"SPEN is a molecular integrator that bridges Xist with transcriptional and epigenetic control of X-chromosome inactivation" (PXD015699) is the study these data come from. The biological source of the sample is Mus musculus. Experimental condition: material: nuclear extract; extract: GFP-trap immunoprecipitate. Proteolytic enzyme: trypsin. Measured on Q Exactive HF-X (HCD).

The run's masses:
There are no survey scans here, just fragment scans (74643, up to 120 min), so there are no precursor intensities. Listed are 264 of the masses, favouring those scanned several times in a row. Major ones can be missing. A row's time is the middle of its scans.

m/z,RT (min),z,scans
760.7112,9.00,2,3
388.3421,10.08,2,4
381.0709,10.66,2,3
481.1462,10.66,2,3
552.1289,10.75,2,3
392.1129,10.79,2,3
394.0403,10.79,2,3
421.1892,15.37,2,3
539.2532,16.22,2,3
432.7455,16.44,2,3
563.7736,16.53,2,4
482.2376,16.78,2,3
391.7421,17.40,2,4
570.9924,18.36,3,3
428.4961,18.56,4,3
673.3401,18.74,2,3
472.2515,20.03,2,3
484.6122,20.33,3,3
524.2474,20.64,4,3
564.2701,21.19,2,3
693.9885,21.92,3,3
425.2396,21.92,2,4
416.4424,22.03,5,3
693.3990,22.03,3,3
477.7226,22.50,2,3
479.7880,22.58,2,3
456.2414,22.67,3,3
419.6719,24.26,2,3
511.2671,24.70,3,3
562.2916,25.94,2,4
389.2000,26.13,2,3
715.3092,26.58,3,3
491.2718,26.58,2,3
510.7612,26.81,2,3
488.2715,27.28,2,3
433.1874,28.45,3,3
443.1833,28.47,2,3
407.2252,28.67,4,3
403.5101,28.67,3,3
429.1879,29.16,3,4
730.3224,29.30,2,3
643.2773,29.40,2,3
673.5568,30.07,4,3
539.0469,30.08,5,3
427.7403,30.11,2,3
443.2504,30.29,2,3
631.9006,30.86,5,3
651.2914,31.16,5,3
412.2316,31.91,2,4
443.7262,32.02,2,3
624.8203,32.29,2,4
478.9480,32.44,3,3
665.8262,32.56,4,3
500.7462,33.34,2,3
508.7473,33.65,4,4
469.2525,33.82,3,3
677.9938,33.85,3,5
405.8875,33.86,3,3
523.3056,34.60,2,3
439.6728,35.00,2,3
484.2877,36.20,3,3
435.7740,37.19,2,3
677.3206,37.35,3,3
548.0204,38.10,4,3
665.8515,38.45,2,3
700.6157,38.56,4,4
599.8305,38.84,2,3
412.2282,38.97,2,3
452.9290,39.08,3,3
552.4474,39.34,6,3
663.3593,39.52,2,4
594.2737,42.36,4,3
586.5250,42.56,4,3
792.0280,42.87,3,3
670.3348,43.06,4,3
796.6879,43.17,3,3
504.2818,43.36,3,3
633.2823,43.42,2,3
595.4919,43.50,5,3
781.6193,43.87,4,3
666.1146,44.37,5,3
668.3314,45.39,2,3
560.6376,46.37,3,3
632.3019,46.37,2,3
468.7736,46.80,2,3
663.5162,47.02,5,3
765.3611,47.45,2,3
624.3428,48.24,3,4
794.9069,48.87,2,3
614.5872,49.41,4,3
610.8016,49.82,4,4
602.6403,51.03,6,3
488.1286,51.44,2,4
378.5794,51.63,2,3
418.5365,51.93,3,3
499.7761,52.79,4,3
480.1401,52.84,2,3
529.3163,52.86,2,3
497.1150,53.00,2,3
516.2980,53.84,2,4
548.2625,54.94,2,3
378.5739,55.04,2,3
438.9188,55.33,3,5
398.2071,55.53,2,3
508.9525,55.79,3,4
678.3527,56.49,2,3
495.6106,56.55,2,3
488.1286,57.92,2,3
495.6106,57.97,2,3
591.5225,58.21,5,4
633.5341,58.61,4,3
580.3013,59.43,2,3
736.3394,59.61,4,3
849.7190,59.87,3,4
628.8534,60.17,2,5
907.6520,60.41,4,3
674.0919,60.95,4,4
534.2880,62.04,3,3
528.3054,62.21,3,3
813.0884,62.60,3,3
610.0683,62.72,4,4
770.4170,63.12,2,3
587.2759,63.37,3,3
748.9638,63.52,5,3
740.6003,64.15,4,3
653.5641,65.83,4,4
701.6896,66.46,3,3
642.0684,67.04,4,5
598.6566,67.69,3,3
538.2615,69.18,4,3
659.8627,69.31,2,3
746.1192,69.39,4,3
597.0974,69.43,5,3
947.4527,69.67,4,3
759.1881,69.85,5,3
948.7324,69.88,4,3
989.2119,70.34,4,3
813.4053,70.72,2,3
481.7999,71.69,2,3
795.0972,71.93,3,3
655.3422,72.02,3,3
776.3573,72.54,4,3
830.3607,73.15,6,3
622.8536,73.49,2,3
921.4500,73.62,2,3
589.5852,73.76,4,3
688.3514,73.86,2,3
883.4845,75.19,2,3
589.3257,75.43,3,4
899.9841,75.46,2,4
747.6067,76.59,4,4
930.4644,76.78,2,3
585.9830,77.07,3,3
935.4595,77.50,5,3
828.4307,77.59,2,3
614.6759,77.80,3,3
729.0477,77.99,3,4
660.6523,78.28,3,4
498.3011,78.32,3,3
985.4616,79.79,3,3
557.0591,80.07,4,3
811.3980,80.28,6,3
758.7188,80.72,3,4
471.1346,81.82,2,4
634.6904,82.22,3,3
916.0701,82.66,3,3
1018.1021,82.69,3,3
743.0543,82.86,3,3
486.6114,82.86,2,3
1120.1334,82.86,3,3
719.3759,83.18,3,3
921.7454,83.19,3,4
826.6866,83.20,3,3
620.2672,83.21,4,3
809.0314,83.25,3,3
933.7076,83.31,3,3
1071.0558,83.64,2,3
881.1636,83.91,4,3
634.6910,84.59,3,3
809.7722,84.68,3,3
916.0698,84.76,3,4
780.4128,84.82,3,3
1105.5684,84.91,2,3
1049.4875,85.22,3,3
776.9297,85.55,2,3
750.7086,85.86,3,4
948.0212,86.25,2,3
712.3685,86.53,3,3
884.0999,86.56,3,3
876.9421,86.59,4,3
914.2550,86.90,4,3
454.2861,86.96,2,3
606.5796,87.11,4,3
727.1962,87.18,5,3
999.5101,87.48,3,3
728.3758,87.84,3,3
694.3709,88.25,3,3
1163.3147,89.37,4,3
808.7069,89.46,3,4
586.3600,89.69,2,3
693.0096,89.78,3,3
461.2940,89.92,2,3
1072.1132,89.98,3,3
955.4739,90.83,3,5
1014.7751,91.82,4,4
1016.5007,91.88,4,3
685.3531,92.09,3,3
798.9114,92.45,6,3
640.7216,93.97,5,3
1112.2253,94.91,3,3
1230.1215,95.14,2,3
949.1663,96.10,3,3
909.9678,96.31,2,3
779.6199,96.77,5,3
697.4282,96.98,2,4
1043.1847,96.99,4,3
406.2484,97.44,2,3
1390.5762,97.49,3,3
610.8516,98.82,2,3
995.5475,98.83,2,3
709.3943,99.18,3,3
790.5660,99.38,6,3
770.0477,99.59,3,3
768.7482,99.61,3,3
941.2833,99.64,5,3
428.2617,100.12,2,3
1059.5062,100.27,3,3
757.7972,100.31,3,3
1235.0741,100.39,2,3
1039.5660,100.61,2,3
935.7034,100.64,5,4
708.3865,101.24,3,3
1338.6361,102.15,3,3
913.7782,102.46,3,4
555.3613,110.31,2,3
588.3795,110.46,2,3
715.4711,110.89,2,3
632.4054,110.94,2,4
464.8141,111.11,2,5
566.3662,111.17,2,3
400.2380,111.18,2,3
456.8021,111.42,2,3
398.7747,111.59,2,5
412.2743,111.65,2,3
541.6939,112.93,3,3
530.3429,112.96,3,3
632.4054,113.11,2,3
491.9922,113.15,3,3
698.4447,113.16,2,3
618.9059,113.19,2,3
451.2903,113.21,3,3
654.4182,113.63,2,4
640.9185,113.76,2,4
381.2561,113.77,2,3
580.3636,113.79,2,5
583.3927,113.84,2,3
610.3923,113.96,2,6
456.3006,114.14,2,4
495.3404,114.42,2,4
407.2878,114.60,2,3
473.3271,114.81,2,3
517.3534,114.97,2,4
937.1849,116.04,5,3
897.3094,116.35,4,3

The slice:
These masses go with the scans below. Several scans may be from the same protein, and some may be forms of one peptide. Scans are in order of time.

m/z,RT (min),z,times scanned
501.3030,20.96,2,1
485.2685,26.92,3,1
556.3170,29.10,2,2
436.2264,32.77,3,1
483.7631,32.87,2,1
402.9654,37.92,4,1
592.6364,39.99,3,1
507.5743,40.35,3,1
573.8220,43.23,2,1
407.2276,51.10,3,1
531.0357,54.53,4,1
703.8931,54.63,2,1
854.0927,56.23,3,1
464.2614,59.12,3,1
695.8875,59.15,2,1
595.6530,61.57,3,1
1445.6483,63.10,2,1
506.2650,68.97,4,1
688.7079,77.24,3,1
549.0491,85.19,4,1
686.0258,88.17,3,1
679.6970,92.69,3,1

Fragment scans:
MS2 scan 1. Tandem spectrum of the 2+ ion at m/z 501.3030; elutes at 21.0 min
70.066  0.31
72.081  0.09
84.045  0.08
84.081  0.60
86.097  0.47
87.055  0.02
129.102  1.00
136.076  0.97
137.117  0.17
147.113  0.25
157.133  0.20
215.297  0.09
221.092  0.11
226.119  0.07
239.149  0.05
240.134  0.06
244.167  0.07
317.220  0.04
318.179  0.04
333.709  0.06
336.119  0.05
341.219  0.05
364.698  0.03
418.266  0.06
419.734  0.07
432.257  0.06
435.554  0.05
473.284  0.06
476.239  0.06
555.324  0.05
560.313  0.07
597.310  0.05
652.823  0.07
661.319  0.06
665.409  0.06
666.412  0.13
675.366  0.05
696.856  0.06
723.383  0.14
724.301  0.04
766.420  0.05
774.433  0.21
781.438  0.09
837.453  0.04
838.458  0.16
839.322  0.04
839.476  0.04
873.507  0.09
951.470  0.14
Top hit: KVVQETGIK
Estimated probability: 99%
From: Integrator complex subunit 6 (Ints6, Q6PCM2)
Annotated peaks: imm V = 72.081 | imm E-H2O = 84.045 | imm K-NH3 = 84.081 | imm L/I = 86.097 | y1-H2O = 129.102 | y1 = 147.113 | y3 = 317.220 | y4 = 418.266 | b8-NH3^2+ = 419.734 | y6 = 675.366 | y7 = 774.433 | b8-NH3 = 838.458 | y8 = 873.507

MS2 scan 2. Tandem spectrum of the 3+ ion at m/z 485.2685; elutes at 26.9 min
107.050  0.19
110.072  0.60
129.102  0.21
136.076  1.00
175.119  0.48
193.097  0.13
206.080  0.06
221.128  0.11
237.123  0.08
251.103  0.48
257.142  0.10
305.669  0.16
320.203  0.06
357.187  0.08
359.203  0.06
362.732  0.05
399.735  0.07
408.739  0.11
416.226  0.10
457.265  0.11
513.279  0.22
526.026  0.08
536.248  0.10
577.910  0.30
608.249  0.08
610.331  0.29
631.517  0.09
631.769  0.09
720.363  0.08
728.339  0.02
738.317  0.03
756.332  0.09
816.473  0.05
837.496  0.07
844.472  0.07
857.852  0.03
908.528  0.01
Top hit: EGRKYPLPPPSGR
Estimated probability: 90%
From: 5'-3' exoribonuclease 2 (Xrn2, Q9DBR1)
Annotated peaks: imm Y = 136.076 | y1 = 175.119 | y5^2+ = 257.142 | y6^2+ = 305.669 | b6-H2O^2+ = 357.187 | y4 = 416.226 | y5 = 513.279 | y6 = 610.331 | a7 = 816.473 | b7 = 844.472

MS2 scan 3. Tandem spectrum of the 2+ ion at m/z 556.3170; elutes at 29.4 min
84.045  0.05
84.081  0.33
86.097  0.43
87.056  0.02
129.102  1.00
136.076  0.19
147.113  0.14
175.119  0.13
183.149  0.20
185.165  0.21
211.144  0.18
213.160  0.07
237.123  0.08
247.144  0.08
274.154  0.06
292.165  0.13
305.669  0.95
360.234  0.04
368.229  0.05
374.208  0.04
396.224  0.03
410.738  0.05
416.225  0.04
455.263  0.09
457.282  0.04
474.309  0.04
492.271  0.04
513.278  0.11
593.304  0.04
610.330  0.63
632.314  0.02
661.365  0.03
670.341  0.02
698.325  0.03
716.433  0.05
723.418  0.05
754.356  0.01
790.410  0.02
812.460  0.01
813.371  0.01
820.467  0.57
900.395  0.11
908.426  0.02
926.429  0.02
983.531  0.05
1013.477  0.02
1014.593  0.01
Compared with scan 2, this peptide measures about 342.16 Da lighter. The peaks in common include scan 2's y1, y4, y5, y6 and y6^2+.
Top hit: KYPLPPPSGR
Estimated probability: 99%
From: 5'-3' exoribonuclease 2 (Xrn2, Q9DBR1)
Annotated peaks: imm K-NH3 = 84.081 | imm L/I = 86.097 | imm Y = 136.076 | y1 = 175.119 | internal PL-CO = 183.149 | internal PL = 211.144 | b2-H2O = 274.154 | b2 = 292.165 | y6^2+ = 305.669 | internal YPL = 374.208 | y8^2+ = 410.738 | y4 = 416.225 | y9^2+ = 492.271 | y5 = 513.278 | y6-NH3 = 593.304 | y6 = 610.330 | y7 = 723.418 | y8 = 820.467 | y9 = 983.531

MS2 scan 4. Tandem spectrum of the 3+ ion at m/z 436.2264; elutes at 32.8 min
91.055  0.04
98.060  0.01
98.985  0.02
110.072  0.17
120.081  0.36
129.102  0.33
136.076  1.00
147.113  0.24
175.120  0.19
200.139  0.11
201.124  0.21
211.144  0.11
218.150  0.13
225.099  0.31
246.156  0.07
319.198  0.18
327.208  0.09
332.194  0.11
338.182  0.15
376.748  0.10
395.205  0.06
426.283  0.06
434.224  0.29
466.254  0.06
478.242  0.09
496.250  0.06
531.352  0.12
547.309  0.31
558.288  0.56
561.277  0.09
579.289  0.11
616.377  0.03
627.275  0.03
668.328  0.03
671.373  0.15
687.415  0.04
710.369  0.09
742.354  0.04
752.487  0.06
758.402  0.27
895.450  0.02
Top hit: SHLGTTYLDTAK
Estimated probability: 99%
From: Integrator complex subunit 6 (Ints6, Q6PCM2)
Annotated peaks: imm H = 110.072 | y1-H2O = 129.102 | imm Y = 136.076 | y1 = 147.113 | y2-H2O = 200.139 | y2-NH3 = 201.124 | y2 = 218.150 | b2 = 225.099 | y3 = 319.198 | b3 = 338.182 | b4 = 395.205 | y4 = 434.224 | b5-H2O = 478.242 | b5 = 496.250 | y5 = 547.309 | b6-H2O = 579.289 | y6 = 710.369 | b7-H2O = 742.354

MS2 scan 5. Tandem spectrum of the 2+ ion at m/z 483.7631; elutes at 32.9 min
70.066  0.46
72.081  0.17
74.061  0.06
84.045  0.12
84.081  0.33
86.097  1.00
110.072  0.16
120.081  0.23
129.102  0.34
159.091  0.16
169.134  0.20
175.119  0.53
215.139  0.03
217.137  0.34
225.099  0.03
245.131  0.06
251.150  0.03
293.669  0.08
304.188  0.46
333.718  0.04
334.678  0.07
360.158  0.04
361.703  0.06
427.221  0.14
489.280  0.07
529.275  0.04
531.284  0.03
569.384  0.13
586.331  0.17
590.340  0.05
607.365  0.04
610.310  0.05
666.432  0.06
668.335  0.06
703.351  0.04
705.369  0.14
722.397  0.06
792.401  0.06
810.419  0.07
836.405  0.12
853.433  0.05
Top hit: IMDYIRR
Estimated probability: 90%
From: 5'-3' exoribonuclease 2 (Xrn2, Q9DBR1)
Annotated peaks: imm L/I = 86.097 | y1 = 175.119 | a2 = 217.137 | b2 = 245.131 | y4^2+ = 304.188 | b3 = 360.158 | y5^2+ = 361.703 | y6^2+ = 427.221 | y4-NH3 = 590.340 | y4 = 607.365 | y5-NH3 = 705.369 | y5 = 722.397 | b6 = 792.401 | y6-NH3 = 836.405 | y6 = 853.433

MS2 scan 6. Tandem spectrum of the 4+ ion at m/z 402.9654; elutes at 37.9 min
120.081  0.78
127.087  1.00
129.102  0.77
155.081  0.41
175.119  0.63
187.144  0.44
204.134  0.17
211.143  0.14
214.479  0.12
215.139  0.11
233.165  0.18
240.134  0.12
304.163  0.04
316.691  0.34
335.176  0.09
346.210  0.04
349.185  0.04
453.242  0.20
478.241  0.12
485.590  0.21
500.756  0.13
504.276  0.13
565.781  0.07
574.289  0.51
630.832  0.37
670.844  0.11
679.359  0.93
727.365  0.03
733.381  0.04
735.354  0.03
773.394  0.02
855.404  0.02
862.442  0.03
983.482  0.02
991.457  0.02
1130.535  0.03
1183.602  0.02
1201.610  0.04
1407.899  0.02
Top hit: GPPPLFQQHRFER
Estimated probability: 99%
From: 5'-3' exoribonuclease 2 (Xrn2, Q9DBR1)
Annotated peaks: imm F = 120.081 | a2 = 127.087 | b2 = 155.081 | y1 = 175.119 | internal PL = 211.143 | y2 = 304.163 | b4 = 349.185 | y10^3+ = 453.242 | y11^3+ = 485.590 | y7^2+ = 500.756 | y8-NH3^2+ = 565.781 | y8^2+ = 574.289 | y9^2+ = 630.832 | y10-NH3^2+ = 670.844 | y10^2+ = 679.359 | y5-NH3 = 727.365 | y7-NH3 = 983.482

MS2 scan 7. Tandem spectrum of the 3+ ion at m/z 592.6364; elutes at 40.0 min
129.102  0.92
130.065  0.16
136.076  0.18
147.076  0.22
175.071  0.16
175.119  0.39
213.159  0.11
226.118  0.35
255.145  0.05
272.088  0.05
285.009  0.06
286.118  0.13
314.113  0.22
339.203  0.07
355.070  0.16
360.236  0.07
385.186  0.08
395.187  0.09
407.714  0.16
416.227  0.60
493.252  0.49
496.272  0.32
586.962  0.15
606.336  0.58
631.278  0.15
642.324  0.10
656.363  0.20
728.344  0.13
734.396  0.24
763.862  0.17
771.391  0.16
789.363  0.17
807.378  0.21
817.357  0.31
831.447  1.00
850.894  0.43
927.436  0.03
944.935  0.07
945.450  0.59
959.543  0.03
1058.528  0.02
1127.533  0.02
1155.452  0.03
Top hit: SSN(deam)GRQWKPQLGFNR
Estimated probability: 85%
Competing matches: SSNGRQ(deam)WKPQLGFNR, 10%
Positional isomers that this scan does not fully resolve.
From: 5'-3' exoribonuclease 2 (Xrn2, Q9DBR1)
Annotated peaks (best match): a2 = 147.076 | b2 = 175.071 | y1 = 175.119 | internal PQ = 226.118 | b3-H2O = 272.088 | internal PQL = 339.203 | y7-NH3^2+ = 407.714 | y7^2+ = 416.227 | y4 = 493.252 | y12^3+ = 496.272 | precursor-NH3^3+ = 586.962 | y5 = 606.336 | b6 = 631.278 | b11^2+ = 642.324 | y6 = 734.396 | a7 = 789.363 | b7 = 817.357 | y7 = 831.447 | b8-H2O = 927.436 | b8 = 945.450 | y8 = 959.543

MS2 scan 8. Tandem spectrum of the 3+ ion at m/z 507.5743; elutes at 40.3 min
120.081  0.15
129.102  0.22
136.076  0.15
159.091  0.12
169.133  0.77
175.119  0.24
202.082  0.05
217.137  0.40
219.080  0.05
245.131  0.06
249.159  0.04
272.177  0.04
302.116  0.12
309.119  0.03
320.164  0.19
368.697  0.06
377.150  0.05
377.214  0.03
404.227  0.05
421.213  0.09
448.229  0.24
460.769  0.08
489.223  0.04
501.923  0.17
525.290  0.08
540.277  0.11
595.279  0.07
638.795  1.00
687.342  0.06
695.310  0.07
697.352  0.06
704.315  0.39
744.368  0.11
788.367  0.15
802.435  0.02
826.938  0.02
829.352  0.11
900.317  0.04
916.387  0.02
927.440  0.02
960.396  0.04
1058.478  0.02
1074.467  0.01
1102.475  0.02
Top hit: LMSNMRPQDSWR
Estimated probability: 99%
From: 5'-3' exoribonuclease 2 (Xrn2, Q9DBR1)
Annotated peaks: imm W = 159.091 | y1 = 175.119 | internal SN = 202.082 | a2 = 217.137 | internal MS = 219.080 | b2 = 245.131 | y3 = 448.229 | internal SNMR = 489.223 | y9^2+ = 595.279 | y10^2+ = 638.795 | y11-H2O^2+ = 695.310 | y11^2+ = 704.315 | y6 = 788.367 | y7-NH3 = 927.440 | y8-NH3 = 1058.478

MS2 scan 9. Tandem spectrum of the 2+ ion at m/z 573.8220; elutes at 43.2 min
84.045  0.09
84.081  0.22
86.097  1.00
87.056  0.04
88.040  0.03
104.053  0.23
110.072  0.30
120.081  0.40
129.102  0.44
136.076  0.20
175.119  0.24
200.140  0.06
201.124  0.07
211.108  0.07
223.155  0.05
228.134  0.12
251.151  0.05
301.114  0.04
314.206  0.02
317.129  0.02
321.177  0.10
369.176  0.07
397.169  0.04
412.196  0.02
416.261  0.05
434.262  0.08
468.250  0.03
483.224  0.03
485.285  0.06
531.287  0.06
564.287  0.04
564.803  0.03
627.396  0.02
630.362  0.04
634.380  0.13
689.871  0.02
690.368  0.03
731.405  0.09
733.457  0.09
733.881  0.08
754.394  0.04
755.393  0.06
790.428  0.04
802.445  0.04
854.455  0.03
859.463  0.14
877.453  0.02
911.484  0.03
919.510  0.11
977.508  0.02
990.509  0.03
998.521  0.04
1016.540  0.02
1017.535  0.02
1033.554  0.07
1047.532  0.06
Top hit: INGEVSIISSK
Estimated probability: 99%
From: CD2-associated protein (Cd2ap, Q9JLQ0)
Annotated peaks: imm E-H2O = 84.045 | imm K-NH3 = 84.081 | imm L/I = 86.097 | imm N = 87.056 | y1-H2O = 129.102 | a2 = 200.140 | b2-NH3 = 211.108 | b2 = 228.134 | internal NGE = 301.114 | internal SII = 314.206 | y3 = 321.177 | b4-NH3 = 397.169 | y4 = 434.262 | y6 = 634.380 | y9 = 919.510 | y10 = 1033.554
Another precursor seems to contribute: VGMGATVDIQR, charge 2, m/z 573.80; its peaks: y1 = 175.119 | y3 = 416.261 | y4 = 531.287 | y5 = 630.362 | y6 = 731.405 | y7 = 802.445 | y8 = 859.463 | y9 = 990.509 | y10 = 1047.532

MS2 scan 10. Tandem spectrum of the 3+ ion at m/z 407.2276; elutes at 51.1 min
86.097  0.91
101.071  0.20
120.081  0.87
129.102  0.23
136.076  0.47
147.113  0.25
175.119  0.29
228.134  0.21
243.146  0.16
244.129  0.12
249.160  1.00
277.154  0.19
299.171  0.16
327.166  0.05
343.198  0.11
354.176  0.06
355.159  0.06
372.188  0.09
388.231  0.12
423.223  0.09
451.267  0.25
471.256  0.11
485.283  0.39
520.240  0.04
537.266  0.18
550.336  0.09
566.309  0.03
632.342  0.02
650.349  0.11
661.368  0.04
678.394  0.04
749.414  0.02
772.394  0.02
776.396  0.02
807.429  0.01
Top hit: VQSGVVINFEK
Estimated probability: 99%
From: Integrator complex subunit 6 (Ints6, Q6PCM2) (or a close relative)
Annotated peaks: imm L/I = 86.097 | imm Q = 101.071 | imm F = 120.081 | y1-H2O = 129.102 | y1 = 147.113 | b2 = 228.134 | internal SGV = 244.129 | internal SGVV = 343.198 | b4-H2O = 354.176 | b4-NH3 = 355.159 | b4 = 372.188 | y3 = 423.223 | b5 = 471.256 | y4-NH3 = 520.240 | y4 = 537.266 | y5-H2O = 632.342 | y5 = 650.349 | y6 = 749.414
Another precursor seems to contribute: VAQLEQVYIR, charge 3, m/z 406.90; its peaks: y1 = 175.119 | b3 = 299.171 | y3 = 451.267 | y4 = 550.336 | y5 = 678.394

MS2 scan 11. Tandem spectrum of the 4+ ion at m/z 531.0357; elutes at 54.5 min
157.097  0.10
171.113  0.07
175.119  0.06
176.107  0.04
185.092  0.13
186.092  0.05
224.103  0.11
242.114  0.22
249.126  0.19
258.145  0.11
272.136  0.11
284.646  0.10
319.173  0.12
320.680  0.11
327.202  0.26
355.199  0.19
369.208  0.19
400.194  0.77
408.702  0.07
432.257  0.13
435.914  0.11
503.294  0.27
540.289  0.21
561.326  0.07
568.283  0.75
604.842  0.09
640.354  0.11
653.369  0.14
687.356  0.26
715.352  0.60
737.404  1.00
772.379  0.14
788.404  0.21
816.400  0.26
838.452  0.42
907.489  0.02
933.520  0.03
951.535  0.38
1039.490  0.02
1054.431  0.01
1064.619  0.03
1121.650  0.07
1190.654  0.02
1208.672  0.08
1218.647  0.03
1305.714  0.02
Top hit: RDQPAFTPSGILTPHALGSR
Estimated probability: 99%
From: 5'-3' exoribonuclease 2 (Xrn2, Q9DBR1)
Annotated peaks: internal PS-CO = 157.097 | internal GI = 171.113 | y1 = 175.119 | internal PS = 185.092 | internal PSG-H2O = 224.103 | internal PSG = 242.114 | b4^2+ = 249.126 | internal SGI = 258.145 | b2 = 272.136 | b5^2+ = 284.646 | y3 = 319.173 | y6^2+ = 320.680 | internal PSGI = 355.199 | y7^2+ = 369.208 | b3 = 400.194 | b7^2+ = 408.702 | y4 = 432.257 | y13^3+ = 435.914 | y5 = 503.294 | b15^3+ = 540.289 | y11^2+ = 561.326 | b5 = 568.283 | y12^2+ = 604.842 | y6 = 640.354 | y13^2+ = 653.369 | a6 = 687.356 | b6 = 715.352 | y7 = 737.404 | a7 = 788.404 | b7 = 816.400 | y8 = 838.452 | y9-H2O = 933.520 | y9 = 951.535 | b10-H2O = 1039.490 | y10 = 1064.619 | y11 = 1121.650 | y12-H2O = 1190.654 | y12 = 1208.672 | y13 = 1305.714

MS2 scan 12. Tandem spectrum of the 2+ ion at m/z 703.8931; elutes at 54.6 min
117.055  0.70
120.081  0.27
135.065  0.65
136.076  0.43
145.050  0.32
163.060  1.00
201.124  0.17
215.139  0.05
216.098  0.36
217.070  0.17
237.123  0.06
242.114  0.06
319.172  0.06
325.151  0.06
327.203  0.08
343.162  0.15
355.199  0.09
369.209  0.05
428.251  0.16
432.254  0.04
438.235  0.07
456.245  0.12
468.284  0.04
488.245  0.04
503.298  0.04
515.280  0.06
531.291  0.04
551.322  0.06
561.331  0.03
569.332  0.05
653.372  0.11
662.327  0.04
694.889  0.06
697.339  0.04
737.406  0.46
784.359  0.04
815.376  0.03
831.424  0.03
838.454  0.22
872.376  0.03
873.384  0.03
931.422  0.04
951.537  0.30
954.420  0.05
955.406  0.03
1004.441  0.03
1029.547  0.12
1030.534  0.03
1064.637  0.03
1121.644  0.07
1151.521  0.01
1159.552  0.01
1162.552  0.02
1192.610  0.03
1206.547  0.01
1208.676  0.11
Against scan 11, this peptide measures about 714.34 Da lighter. Recurring here: scan 11's y7^2+, y8, y9, y10, y11, y11^2+, y12 and y13^2+.
Top hit: TPSGILTPHALGSR
Estimated probability: 99%
From: 5'-3' exoribonuclease 2 (Xrn2, Q9DBR1)
Annotated peaks: internal PSG = 242.114 | y3 = 319.172 | b4-H2O = 325.151 | b4 = 343.162 | internal PSGI = 355.199 | y7^2+ = 369.209 | a5 = 428.251 | y4 = 432.254 | b5-H2O = 438.235 | b5 = 456.245 | internal PSGIL = 468.284 | y5 = 503.298 | b6-H2O = 551.322 | y11^2+ = 561.331 | b6 = 569.332 | y13^2+ = 653.372 | precursor-H2O^2+ = 694.889 | y7 = 737.406 | y8 = 838.454 | y9 = 951.537 | y10 = 1064.637 | y11 = 1121.644 | y12 = 1208.676

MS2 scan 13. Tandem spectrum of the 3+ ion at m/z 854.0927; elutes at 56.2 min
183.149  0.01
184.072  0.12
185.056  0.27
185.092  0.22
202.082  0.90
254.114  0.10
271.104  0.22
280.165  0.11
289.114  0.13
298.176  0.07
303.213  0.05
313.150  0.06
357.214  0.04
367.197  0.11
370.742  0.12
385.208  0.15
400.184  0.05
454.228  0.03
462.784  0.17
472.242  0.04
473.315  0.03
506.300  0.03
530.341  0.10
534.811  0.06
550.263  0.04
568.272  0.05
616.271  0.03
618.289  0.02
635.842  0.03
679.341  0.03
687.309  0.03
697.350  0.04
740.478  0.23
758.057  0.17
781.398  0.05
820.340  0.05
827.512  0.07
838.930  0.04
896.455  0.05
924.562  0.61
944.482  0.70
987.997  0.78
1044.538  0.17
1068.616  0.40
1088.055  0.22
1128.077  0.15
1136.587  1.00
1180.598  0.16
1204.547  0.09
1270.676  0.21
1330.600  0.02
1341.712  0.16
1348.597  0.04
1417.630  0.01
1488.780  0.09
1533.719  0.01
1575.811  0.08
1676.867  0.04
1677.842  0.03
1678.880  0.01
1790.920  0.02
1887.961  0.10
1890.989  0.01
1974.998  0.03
Top hit: NSSPSISPNTSFASDGSPSPLGGIKR
Estimated probability: 99%
From: 5'-3' exoribonuclease 2 (Xrn2, Q9DBR1)
Annotated peaks: b2-H2O = 184.072 | b2-NH3 = 185.056 | internal SP = 185.092 | b2 = 202.082 | b3-H2O = 271.104 | internal PSI-H2O = 280.165 | b3 = 289.114 | internal PSI = 298.176 | y2 = 303.213 | internal PNT = 313.150 | y7^2+ = 370.742 | internal SPSI = 385.208 | internal SPNT = 400.184 | y9^2+ = 462.784 | y4 = 473.315 | y10^2+ = 506.300 | y5 = 530.341 | y11^2+ = 534.811 | b6-H2O = 568.272 | internal PNTSFA = 618.289 | y13^2+ = 635.842 | y7 = 740.478 | y23^3+ = 758.057 | y8 = 827.512 | y17^2+ = 838.930 | y9 = 924.562 | y19^2+ = 944.482 | y20^2+ = 987.997 | y21^2+ = 1044.538 | y11 = 1068.616 | y22^2+ = 1088.055 | y23-NH3^2+ = 1128.077 | y23^2+ = 1136.587 | y13 = 1270.676 | y14 = 1341.712 | y15 = 1488.780 | y16 = 1575.811 | y17 = 1676.867 | y19 = 1887.961 | y20 = 1974.998

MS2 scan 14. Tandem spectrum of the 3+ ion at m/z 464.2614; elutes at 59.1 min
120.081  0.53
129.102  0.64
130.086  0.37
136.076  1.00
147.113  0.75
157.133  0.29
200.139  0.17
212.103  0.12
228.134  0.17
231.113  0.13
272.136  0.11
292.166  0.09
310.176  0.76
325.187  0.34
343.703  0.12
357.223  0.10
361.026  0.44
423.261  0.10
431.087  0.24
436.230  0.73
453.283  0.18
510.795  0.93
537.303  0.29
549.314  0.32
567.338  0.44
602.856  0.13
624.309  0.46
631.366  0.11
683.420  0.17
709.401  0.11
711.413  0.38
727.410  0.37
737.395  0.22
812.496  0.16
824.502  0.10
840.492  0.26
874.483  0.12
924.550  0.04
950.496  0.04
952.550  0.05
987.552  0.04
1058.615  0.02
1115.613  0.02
Top hit: EGAIDRLVNIYK
Estimated probability: 99%
From: 5'-3' exoribonuclease 2 (Xrn2, Q9DBR1)
Annotated peaks: y1-H2O = 129.102 | y1-NH3 = 130.086 | imm Y = 136.076 | y1 = 147.113 | internal NI-CO = 200.139 | internal NI = 228.134 | internal DR = 272.136 | y2-H2O = 292.166 | y2 = 310.176 | y3 = 423.261 | y7^2+ = 453.283 | y8^2+ = 510.795 | y4 = 537.303 | y9^2+ = 567.338 | y10^2+ = 602.856 | b6-H2O = 624.309 | y11^2+ = 631.366 | b7-H2O = 737.395
Another precursor seems to contribute: IRGETLGLIGFGR, charge 3, m/z 463.61; its peaks: y4 = 436.230 | y5 = 549.314 | b7 = 727.410 | b8 = 840.492

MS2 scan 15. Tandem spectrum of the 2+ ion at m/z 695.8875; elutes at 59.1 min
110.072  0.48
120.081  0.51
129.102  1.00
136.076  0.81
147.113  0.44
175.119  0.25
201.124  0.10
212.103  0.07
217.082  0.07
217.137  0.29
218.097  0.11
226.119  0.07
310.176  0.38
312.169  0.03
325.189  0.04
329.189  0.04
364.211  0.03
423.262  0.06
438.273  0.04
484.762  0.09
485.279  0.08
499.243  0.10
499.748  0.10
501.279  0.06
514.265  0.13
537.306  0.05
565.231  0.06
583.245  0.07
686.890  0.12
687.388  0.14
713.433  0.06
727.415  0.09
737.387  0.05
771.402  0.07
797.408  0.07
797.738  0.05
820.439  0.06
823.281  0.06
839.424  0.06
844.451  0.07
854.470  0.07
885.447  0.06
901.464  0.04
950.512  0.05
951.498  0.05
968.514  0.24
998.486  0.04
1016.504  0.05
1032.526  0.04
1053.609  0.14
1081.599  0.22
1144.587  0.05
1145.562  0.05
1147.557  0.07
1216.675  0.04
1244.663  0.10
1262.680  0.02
The same neutral mass as scan 14, at another charge and at about the same time. The peaks in common include scan 14's y1, y2, y3 and y4.
Top hit: EGAIDRLVNIYK
Estimated probability: 90%
From: 5'-3' exoribonuclease 2 (Xrn2, Q9DBR1)
Annotated peaks: y1-H2O = 129.102 | imm Y = 136.076 | y1 = 147.113 | y2 = 310.176 | y3 = 423.262 | b9^2+ = 484.762 | y4 = 537.306 | precursor-H2O^2+ = 686.890 | precursor-H2O^2+ iso1 = 687.388 | b7-H2O = 737.387 | b8 = 854.470 | b9-H2O = 950.512 | b9-NH3 = 951.498 | b9 = 968.514 | a10 = 1053.609 | b10 = 1081.599 | a11 = 1216.675 | b11 = 1244.663

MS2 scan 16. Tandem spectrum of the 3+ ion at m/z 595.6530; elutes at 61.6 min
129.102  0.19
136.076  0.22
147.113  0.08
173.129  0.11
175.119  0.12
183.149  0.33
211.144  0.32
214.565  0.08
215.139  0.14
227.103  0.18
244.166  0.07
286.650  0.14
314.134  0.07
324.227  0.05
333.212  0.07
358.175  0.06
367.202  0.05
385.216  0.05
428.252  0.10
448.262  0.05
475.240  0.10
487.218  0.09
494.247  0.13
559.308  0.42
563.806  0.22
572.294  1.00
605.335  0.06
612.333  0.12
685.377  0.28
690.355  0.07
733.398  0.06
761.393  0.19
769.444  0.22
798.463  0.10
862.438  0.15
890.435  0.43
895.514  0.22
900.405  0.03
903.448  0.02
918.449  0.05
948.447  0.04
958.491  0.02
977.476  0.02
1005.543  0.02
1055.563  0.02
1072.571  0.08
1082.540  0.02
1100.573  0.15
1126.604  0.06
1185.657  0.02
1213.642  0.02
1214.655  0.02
Top hit: FER(me)SVGAEPLLPWNR
Estimated probability: 75%
Competing matches: FE(me)RSVGAEPLLPWNR, 15%
Positional isomers that this scan does not fully resolve.
From: 5'-3' exoribonuclease 2 (Xrn2, Q9DBR1)
Annotated peaks (best match): y1 = 175.119 | internal PL-CO = 183.149 | internal PL = 211.144 | internal EP = 227.103 | y4^2+ = 286.650 | internal PLL = 324.227 | y7^2+ = 448.262 | y3 = 475.240 | b9^2+ = 494.247 | y4 = 572.294 | y5 = 685.377 | b6 = 690.355 | a7 = 733.398 | b7 = 761.393 | y6 = 798.463 | a8 = 862.438 | b8 = 890.435 | y7 = 895.514 | a10 = 1072.571 | b10 = 1100.573

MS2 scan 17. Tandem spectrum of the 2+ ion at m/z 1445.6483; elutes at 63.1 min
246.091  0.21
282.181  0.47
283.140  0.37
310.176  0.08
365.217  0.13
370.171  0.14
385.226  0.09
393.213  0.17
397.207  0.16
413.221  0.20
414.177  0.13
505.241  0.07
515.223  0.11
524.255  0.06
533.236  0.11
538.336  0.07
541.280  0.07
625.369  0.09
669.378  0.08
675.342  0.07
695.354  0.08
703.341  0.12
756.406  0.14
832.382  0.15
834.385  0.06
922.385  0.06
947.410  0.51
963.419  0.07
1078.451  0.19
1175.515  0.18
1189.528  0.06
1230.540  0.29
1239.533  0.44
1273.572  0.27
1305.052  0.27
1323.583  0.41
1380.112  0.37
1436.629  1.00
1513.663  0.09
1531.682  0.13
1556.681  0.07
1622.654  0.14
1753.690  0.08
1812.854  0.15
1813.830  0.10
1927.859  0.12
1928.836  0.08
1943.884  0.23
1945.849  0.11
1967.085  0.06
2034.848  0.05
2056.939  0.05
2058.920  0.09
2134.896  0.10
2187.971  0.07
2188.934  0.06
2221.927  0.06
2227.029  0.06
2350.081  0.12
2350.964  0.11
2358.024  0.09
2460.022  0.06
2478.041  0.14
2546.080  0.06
Top hit: KWWMEADEPWQTLACCMEVAHAVR
Estimated probability: 60%
From: DNA-directed RNA polymerase, mitochondrial (Polrmt, Q8BKF1), if the peptide is right
Annotated peaks: b6 = 832.382 | b7 = 947.410 | y11 = 1189.528 | y17 = 1943.884 | y18 = 2058.920 | b21 = 2546.080

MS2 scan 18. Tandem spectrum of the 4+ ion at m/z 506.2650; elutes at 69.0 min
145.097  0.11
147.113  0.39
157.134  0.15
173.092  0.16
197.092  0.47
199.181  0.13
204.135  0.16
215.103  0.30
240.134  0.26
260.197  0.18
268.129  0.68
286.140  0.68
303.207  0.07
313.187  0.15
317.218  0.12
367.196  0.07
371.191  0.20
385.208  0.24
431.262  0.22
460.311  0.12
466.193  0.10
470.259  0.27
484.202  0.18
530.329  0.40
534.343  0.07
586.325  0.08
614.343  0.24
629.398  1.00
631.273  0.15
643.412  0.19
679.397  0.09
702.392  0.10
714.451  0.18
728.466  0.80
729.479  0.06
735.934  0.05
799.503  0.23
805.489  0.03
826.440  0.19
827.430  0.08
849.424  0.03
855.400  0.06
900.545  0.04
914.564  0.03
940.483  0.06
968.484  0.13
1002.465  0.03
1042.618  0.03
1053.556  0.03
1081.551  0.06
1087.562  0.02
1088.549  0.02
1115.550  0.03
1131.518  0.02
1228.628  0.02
Top hit: unknown

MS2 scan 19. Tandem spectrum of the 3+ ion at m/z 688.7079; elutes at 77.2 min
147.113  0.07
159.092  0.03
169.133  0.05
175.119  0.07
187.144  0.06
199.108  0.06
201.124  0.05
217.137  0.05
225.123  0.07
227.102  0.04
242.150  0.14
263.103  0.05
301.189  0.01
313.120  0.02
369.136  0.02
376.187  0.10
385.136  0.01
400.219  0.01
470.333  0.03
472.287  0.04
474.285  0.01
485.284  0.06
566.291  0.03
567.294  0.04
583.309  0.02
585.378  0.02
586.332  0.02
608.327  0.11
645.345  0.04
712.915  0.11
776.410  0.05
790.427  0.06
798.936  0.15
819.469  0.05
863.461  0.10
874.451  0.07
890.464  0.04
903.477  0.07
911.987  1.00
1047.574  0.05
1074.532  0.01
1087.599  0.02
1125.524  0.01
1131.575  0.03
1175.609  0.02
Top hit: IQPEGDAQRIEELLSLPR
Estimated probability: 90%
From: Complex I assembly factor TIMMDC1, mitochondrial (Timmdc1, Q8BUY5)
Annotated peaks: y1 = 175.119 | internal PE-CO = 199.108 | internal LS = 201.124 | b2-NH3 = 225.123 | internal PE = 227.102 | b2 = 242.150 | y4 = 472.287 | y5 = 585.378 | y16^3+ = 608.327 | y12^2+ = 712.915 | y14-NH3^2+ = 790.427 | y14^2+ = 798.936 | y15^2+ = 863.461 | y16-NH3^2+ = 903.477 | y16^2+ = 911.987

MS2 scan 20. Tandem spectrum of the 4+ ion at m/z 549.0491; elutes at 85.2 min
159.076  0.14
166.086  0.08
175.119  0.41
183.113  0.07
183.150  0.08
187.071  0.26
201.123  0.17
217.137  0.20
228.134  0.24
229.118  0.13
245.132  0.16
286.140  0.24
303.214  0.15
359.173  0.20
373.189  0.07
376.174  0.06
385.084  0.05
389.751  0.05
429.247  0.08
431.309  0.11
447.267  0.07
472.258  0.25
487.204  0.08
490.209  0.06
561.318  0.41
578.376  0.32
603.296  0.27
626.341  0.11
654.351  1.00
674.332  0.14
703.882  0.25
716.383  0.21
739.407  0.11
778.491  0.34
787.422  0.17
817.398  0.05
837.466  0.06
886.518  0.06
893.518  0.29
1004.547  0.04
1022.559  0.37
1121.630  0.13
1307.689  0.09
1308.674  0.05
Top hit: VQMIMLAVGEVEDSIFKKR
Estimated probability: 99%
From: 5'-3' exoribonuclease 2 (Xrn2, Q9DBR1)
Annotated peaks: internal GE-CO = 159.076 | y1 = 175.119 | internal SI-H2O = 183.113 | internal GE = 187.071 | internal SI = 201.123 | internal MI-CO = 217.137 | b2 = 228.134 | internal EV = 229.118 | internal MI = 245.132 | internal VGE = 286.140 | y2 = 303.214 | b3 = 359.173 | internal QMI = 373.189 | internal MIM = 376.174 | y6^2+ = 389.751 | y3 = 431.309 | y7^2+ = 447.267 | b4 = 472.258 | y9^2+ = 561.318 | y4 = 578.376 | b5 = 603.296 | y11^2+ = 654.351 | y12^2+ = 703.882 | b6 = 716.383 | y13^2+ = 739.407 | y6 = 778.491 | b7 = 787.422 | y7 = 893.518 | y8-H2O = 1004.547 | y8 = 1022.559 | y9 = 1121.630 | y11 = 1307.689

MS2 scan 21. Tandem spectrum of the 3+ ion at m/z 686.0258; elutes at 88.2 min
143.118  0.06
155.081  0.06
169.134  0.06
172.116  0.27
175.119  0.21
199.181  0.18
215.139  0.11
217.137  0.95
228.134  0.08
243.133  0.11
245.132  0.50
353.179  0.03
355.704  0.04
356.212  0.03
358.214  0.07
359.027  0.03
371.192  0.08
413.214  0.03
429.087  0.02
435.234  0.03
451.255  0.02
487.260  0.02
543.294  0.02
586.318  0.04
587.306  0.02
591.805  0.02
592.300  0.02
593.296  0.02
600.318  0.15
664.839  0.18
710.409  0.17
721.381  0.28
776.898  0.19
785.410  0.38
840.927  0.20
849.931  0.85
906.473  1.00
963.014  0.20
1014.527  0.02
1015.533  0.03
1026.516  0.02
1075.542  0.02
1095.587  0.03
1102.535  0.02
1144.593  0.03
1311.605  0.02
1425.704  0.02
Top hit: MLIEQLENFLDEIHRR
Estimated probability: 99%
From: Integrator complex subunit 6 (Ints6, Q6PCM2)
Annotated peaks: y1 = 175.119 | internal IE-CO = 215.139 | a2 = 217.137 | internal IE = 243.133 | b2 = 245.132 | internal IEQ-H2O = 353.179 | y5^2+ = 355.704 | b3 = 358.214 | internal IEQ = 371.192 | y3-NH3 = 451.255 | b4 = 487.260 | y8^2+ = 543.294 | y9-NH3^2+ = 591.805 | y9^2+ = 600.318 | y10^2+ = 664.839 | y5 = 710.409 | y11^2+ = 721.381 | y12-NH3^2+ = 776.898 | y12^2+ = 785.410 | y13-H2O^2+ = 840.927 | y13^2+ = 849.931 | y14^2+ = 906.473 | y15^2+ = 963.014

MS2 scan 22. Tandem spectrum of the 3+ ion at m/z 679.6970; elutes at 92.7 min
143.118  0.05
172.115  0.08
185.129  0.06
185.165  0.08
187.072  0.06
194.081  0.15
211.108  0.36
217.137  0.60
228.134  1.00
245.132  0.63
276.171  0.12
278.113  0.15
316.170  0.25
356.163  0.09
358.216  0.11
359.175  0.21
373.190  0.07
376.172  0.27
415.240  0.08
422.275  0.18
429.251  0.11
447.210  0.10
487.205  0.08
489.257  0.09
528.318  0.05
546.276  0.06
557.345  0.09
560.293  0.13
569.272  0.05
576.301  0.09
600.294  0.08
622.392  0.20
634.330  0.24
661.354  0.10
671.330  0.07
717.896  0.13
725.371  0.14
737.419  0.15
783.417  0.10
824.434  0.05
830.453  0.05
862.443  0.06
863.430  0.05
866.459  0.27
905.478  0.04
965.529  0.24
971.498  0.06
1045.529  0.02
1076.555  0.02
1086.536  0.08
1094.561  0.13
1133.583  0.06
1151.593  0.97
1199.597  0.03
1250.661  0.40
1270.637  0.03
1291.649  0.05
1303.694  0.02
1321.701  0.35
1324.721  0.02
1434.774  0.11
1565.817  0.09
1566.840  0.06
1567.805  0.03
Compared with scan 20, the neutral mass is about 156.10 Da lighter. The peaks in common include that scan's b2 and b3. Shifted by that mass: that scan's y4 to 422.275 (y3 here), y6 to 622.392 (y5 here), y7 to 737.419 (y6 here), y8 to 866.459 (y7 here), y9 to 965.529 (y8 here).
Top hit: VQMIMLAVGEVEDSIFKK
Estimated probability: 99%
From: 5'-3' exoribonuclease 2 (Xrn2, Q9DBR1)
Annotated peaks: internal LA = 185.129 | internal GE = 187.072 | b2-NH3 = 211.108 | internal MI-CO = 217.137 | b2 = 228.134 | internal MI = 245.132 | internal MLA = 316.170 | internal IML = 358.216 | b3 = 359.175 | internal QMI = 373.190 | internal MIM = 376.172 | internal MLAV = 415.240 | y3 = 422.275 | internal IMLA = 429.251 | internal MIML = 489.257 | y10^2+ = 576.301 | y5 = 622.392 | y12^2+ = 661.354 | y13^2+ = 717.896 | y6 = 737.419 | y14^2+ = 783.417 | y7 = 866.459 | y16^2+ = 905.478 | y8 = 965.529 | y9-H2O = 1076.555 | y10-H2O = 1133.583 | y10 = 1151.593 | y11 = 1250.661 | y12-H2O = 1303.694 | y12 = 1321.701 | y13 = 1434.774 | y14 = 1565.817
Another precursor seems to contribute: KFDPFLDLSLDIPSQFR, charge 3, m/z 680.03; its peaks: b2 = 276.171 | y5 = 634.330 | y7 = 862.443 | b7 = 863.430 | b11 = 1291.649

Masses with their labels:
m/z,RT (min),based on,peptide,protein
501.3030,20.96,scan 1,KVVQETGIK,Ints6
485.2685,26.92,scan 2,EGRKYPLPPPSGR,Xrn2
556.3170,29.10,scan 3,KYPLPPPSGR,Xrn2
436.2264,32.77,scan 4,SHLGTTYLDTAK,Ints6
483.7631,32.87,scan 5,IMDYIRR,Xrn2
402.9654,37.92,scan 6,GPPPLFQQHRFER,Xrn2
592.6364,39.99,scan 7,SSN(deam)GRQWKPQLGFNR (site uncertain),Xrn2
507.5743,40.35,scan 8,LMSNMRPQDSWR,Xrn2
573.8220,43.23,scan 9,INGEVSIISSK,Cd2ap
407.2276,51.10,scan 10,VQSGVVINFEK,Ints6 (or a close relative)
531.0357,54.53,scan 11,RDQPAFTPSGILTPHALGSR,Xrn2
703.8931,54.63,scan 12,TPSGILTPHALGSR,Xrn2
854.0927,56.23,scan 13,NSSPSISPNTSFASDGSPSPLGGIKR,Xrn2
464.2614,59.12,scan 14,EGAIDRLVNIYK,Xrn2
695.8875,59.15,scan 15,EGAIDRLVNIYK,Xrn2
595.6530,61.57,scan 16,FER(me)SVGAEPLLPWNR (site uncertain),Xrn2
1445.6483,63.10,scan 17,KWWMEADEPWQTLACCMEVAHAVR (uncertain),"Polrmt, if the peptide is right"
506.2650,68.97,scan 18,not assigned,-
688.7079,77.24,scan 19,IQPEGDAQRIEELLSLPR,Timmdc1
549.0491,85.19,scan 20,VQMIMLAVGEVEDSIFKKR,Xrn2
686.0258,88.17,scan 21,MLIEQLENFLDEIHRR,Ints6
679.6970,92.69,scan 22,VQMIMLAVGEVEDSIFKK,Xrn2

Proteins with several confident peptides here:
- Scans 1, 4, 10 and 21: 4 peptides of Integrator complex subunit 6 (Ints6, Q6PCM2). These scans cover residues 18-29, 227-237, 477-485 and 858-873 of its 883 residues. 1 of the peptides could also come from a close relative.
- Scans 2, 3, 5, 6, 7, 8, 11, 12, 13, 14, 15, 16, 20 and 22: 13 peptides of 5'-3' exoribonuclease 2 (Xrn2, Q9DBR1). These scans cover residues 208-214, 357-368, 389-407, 427-446, 469-494, 789-803, 859-895 and 935-947 of its 951 residues.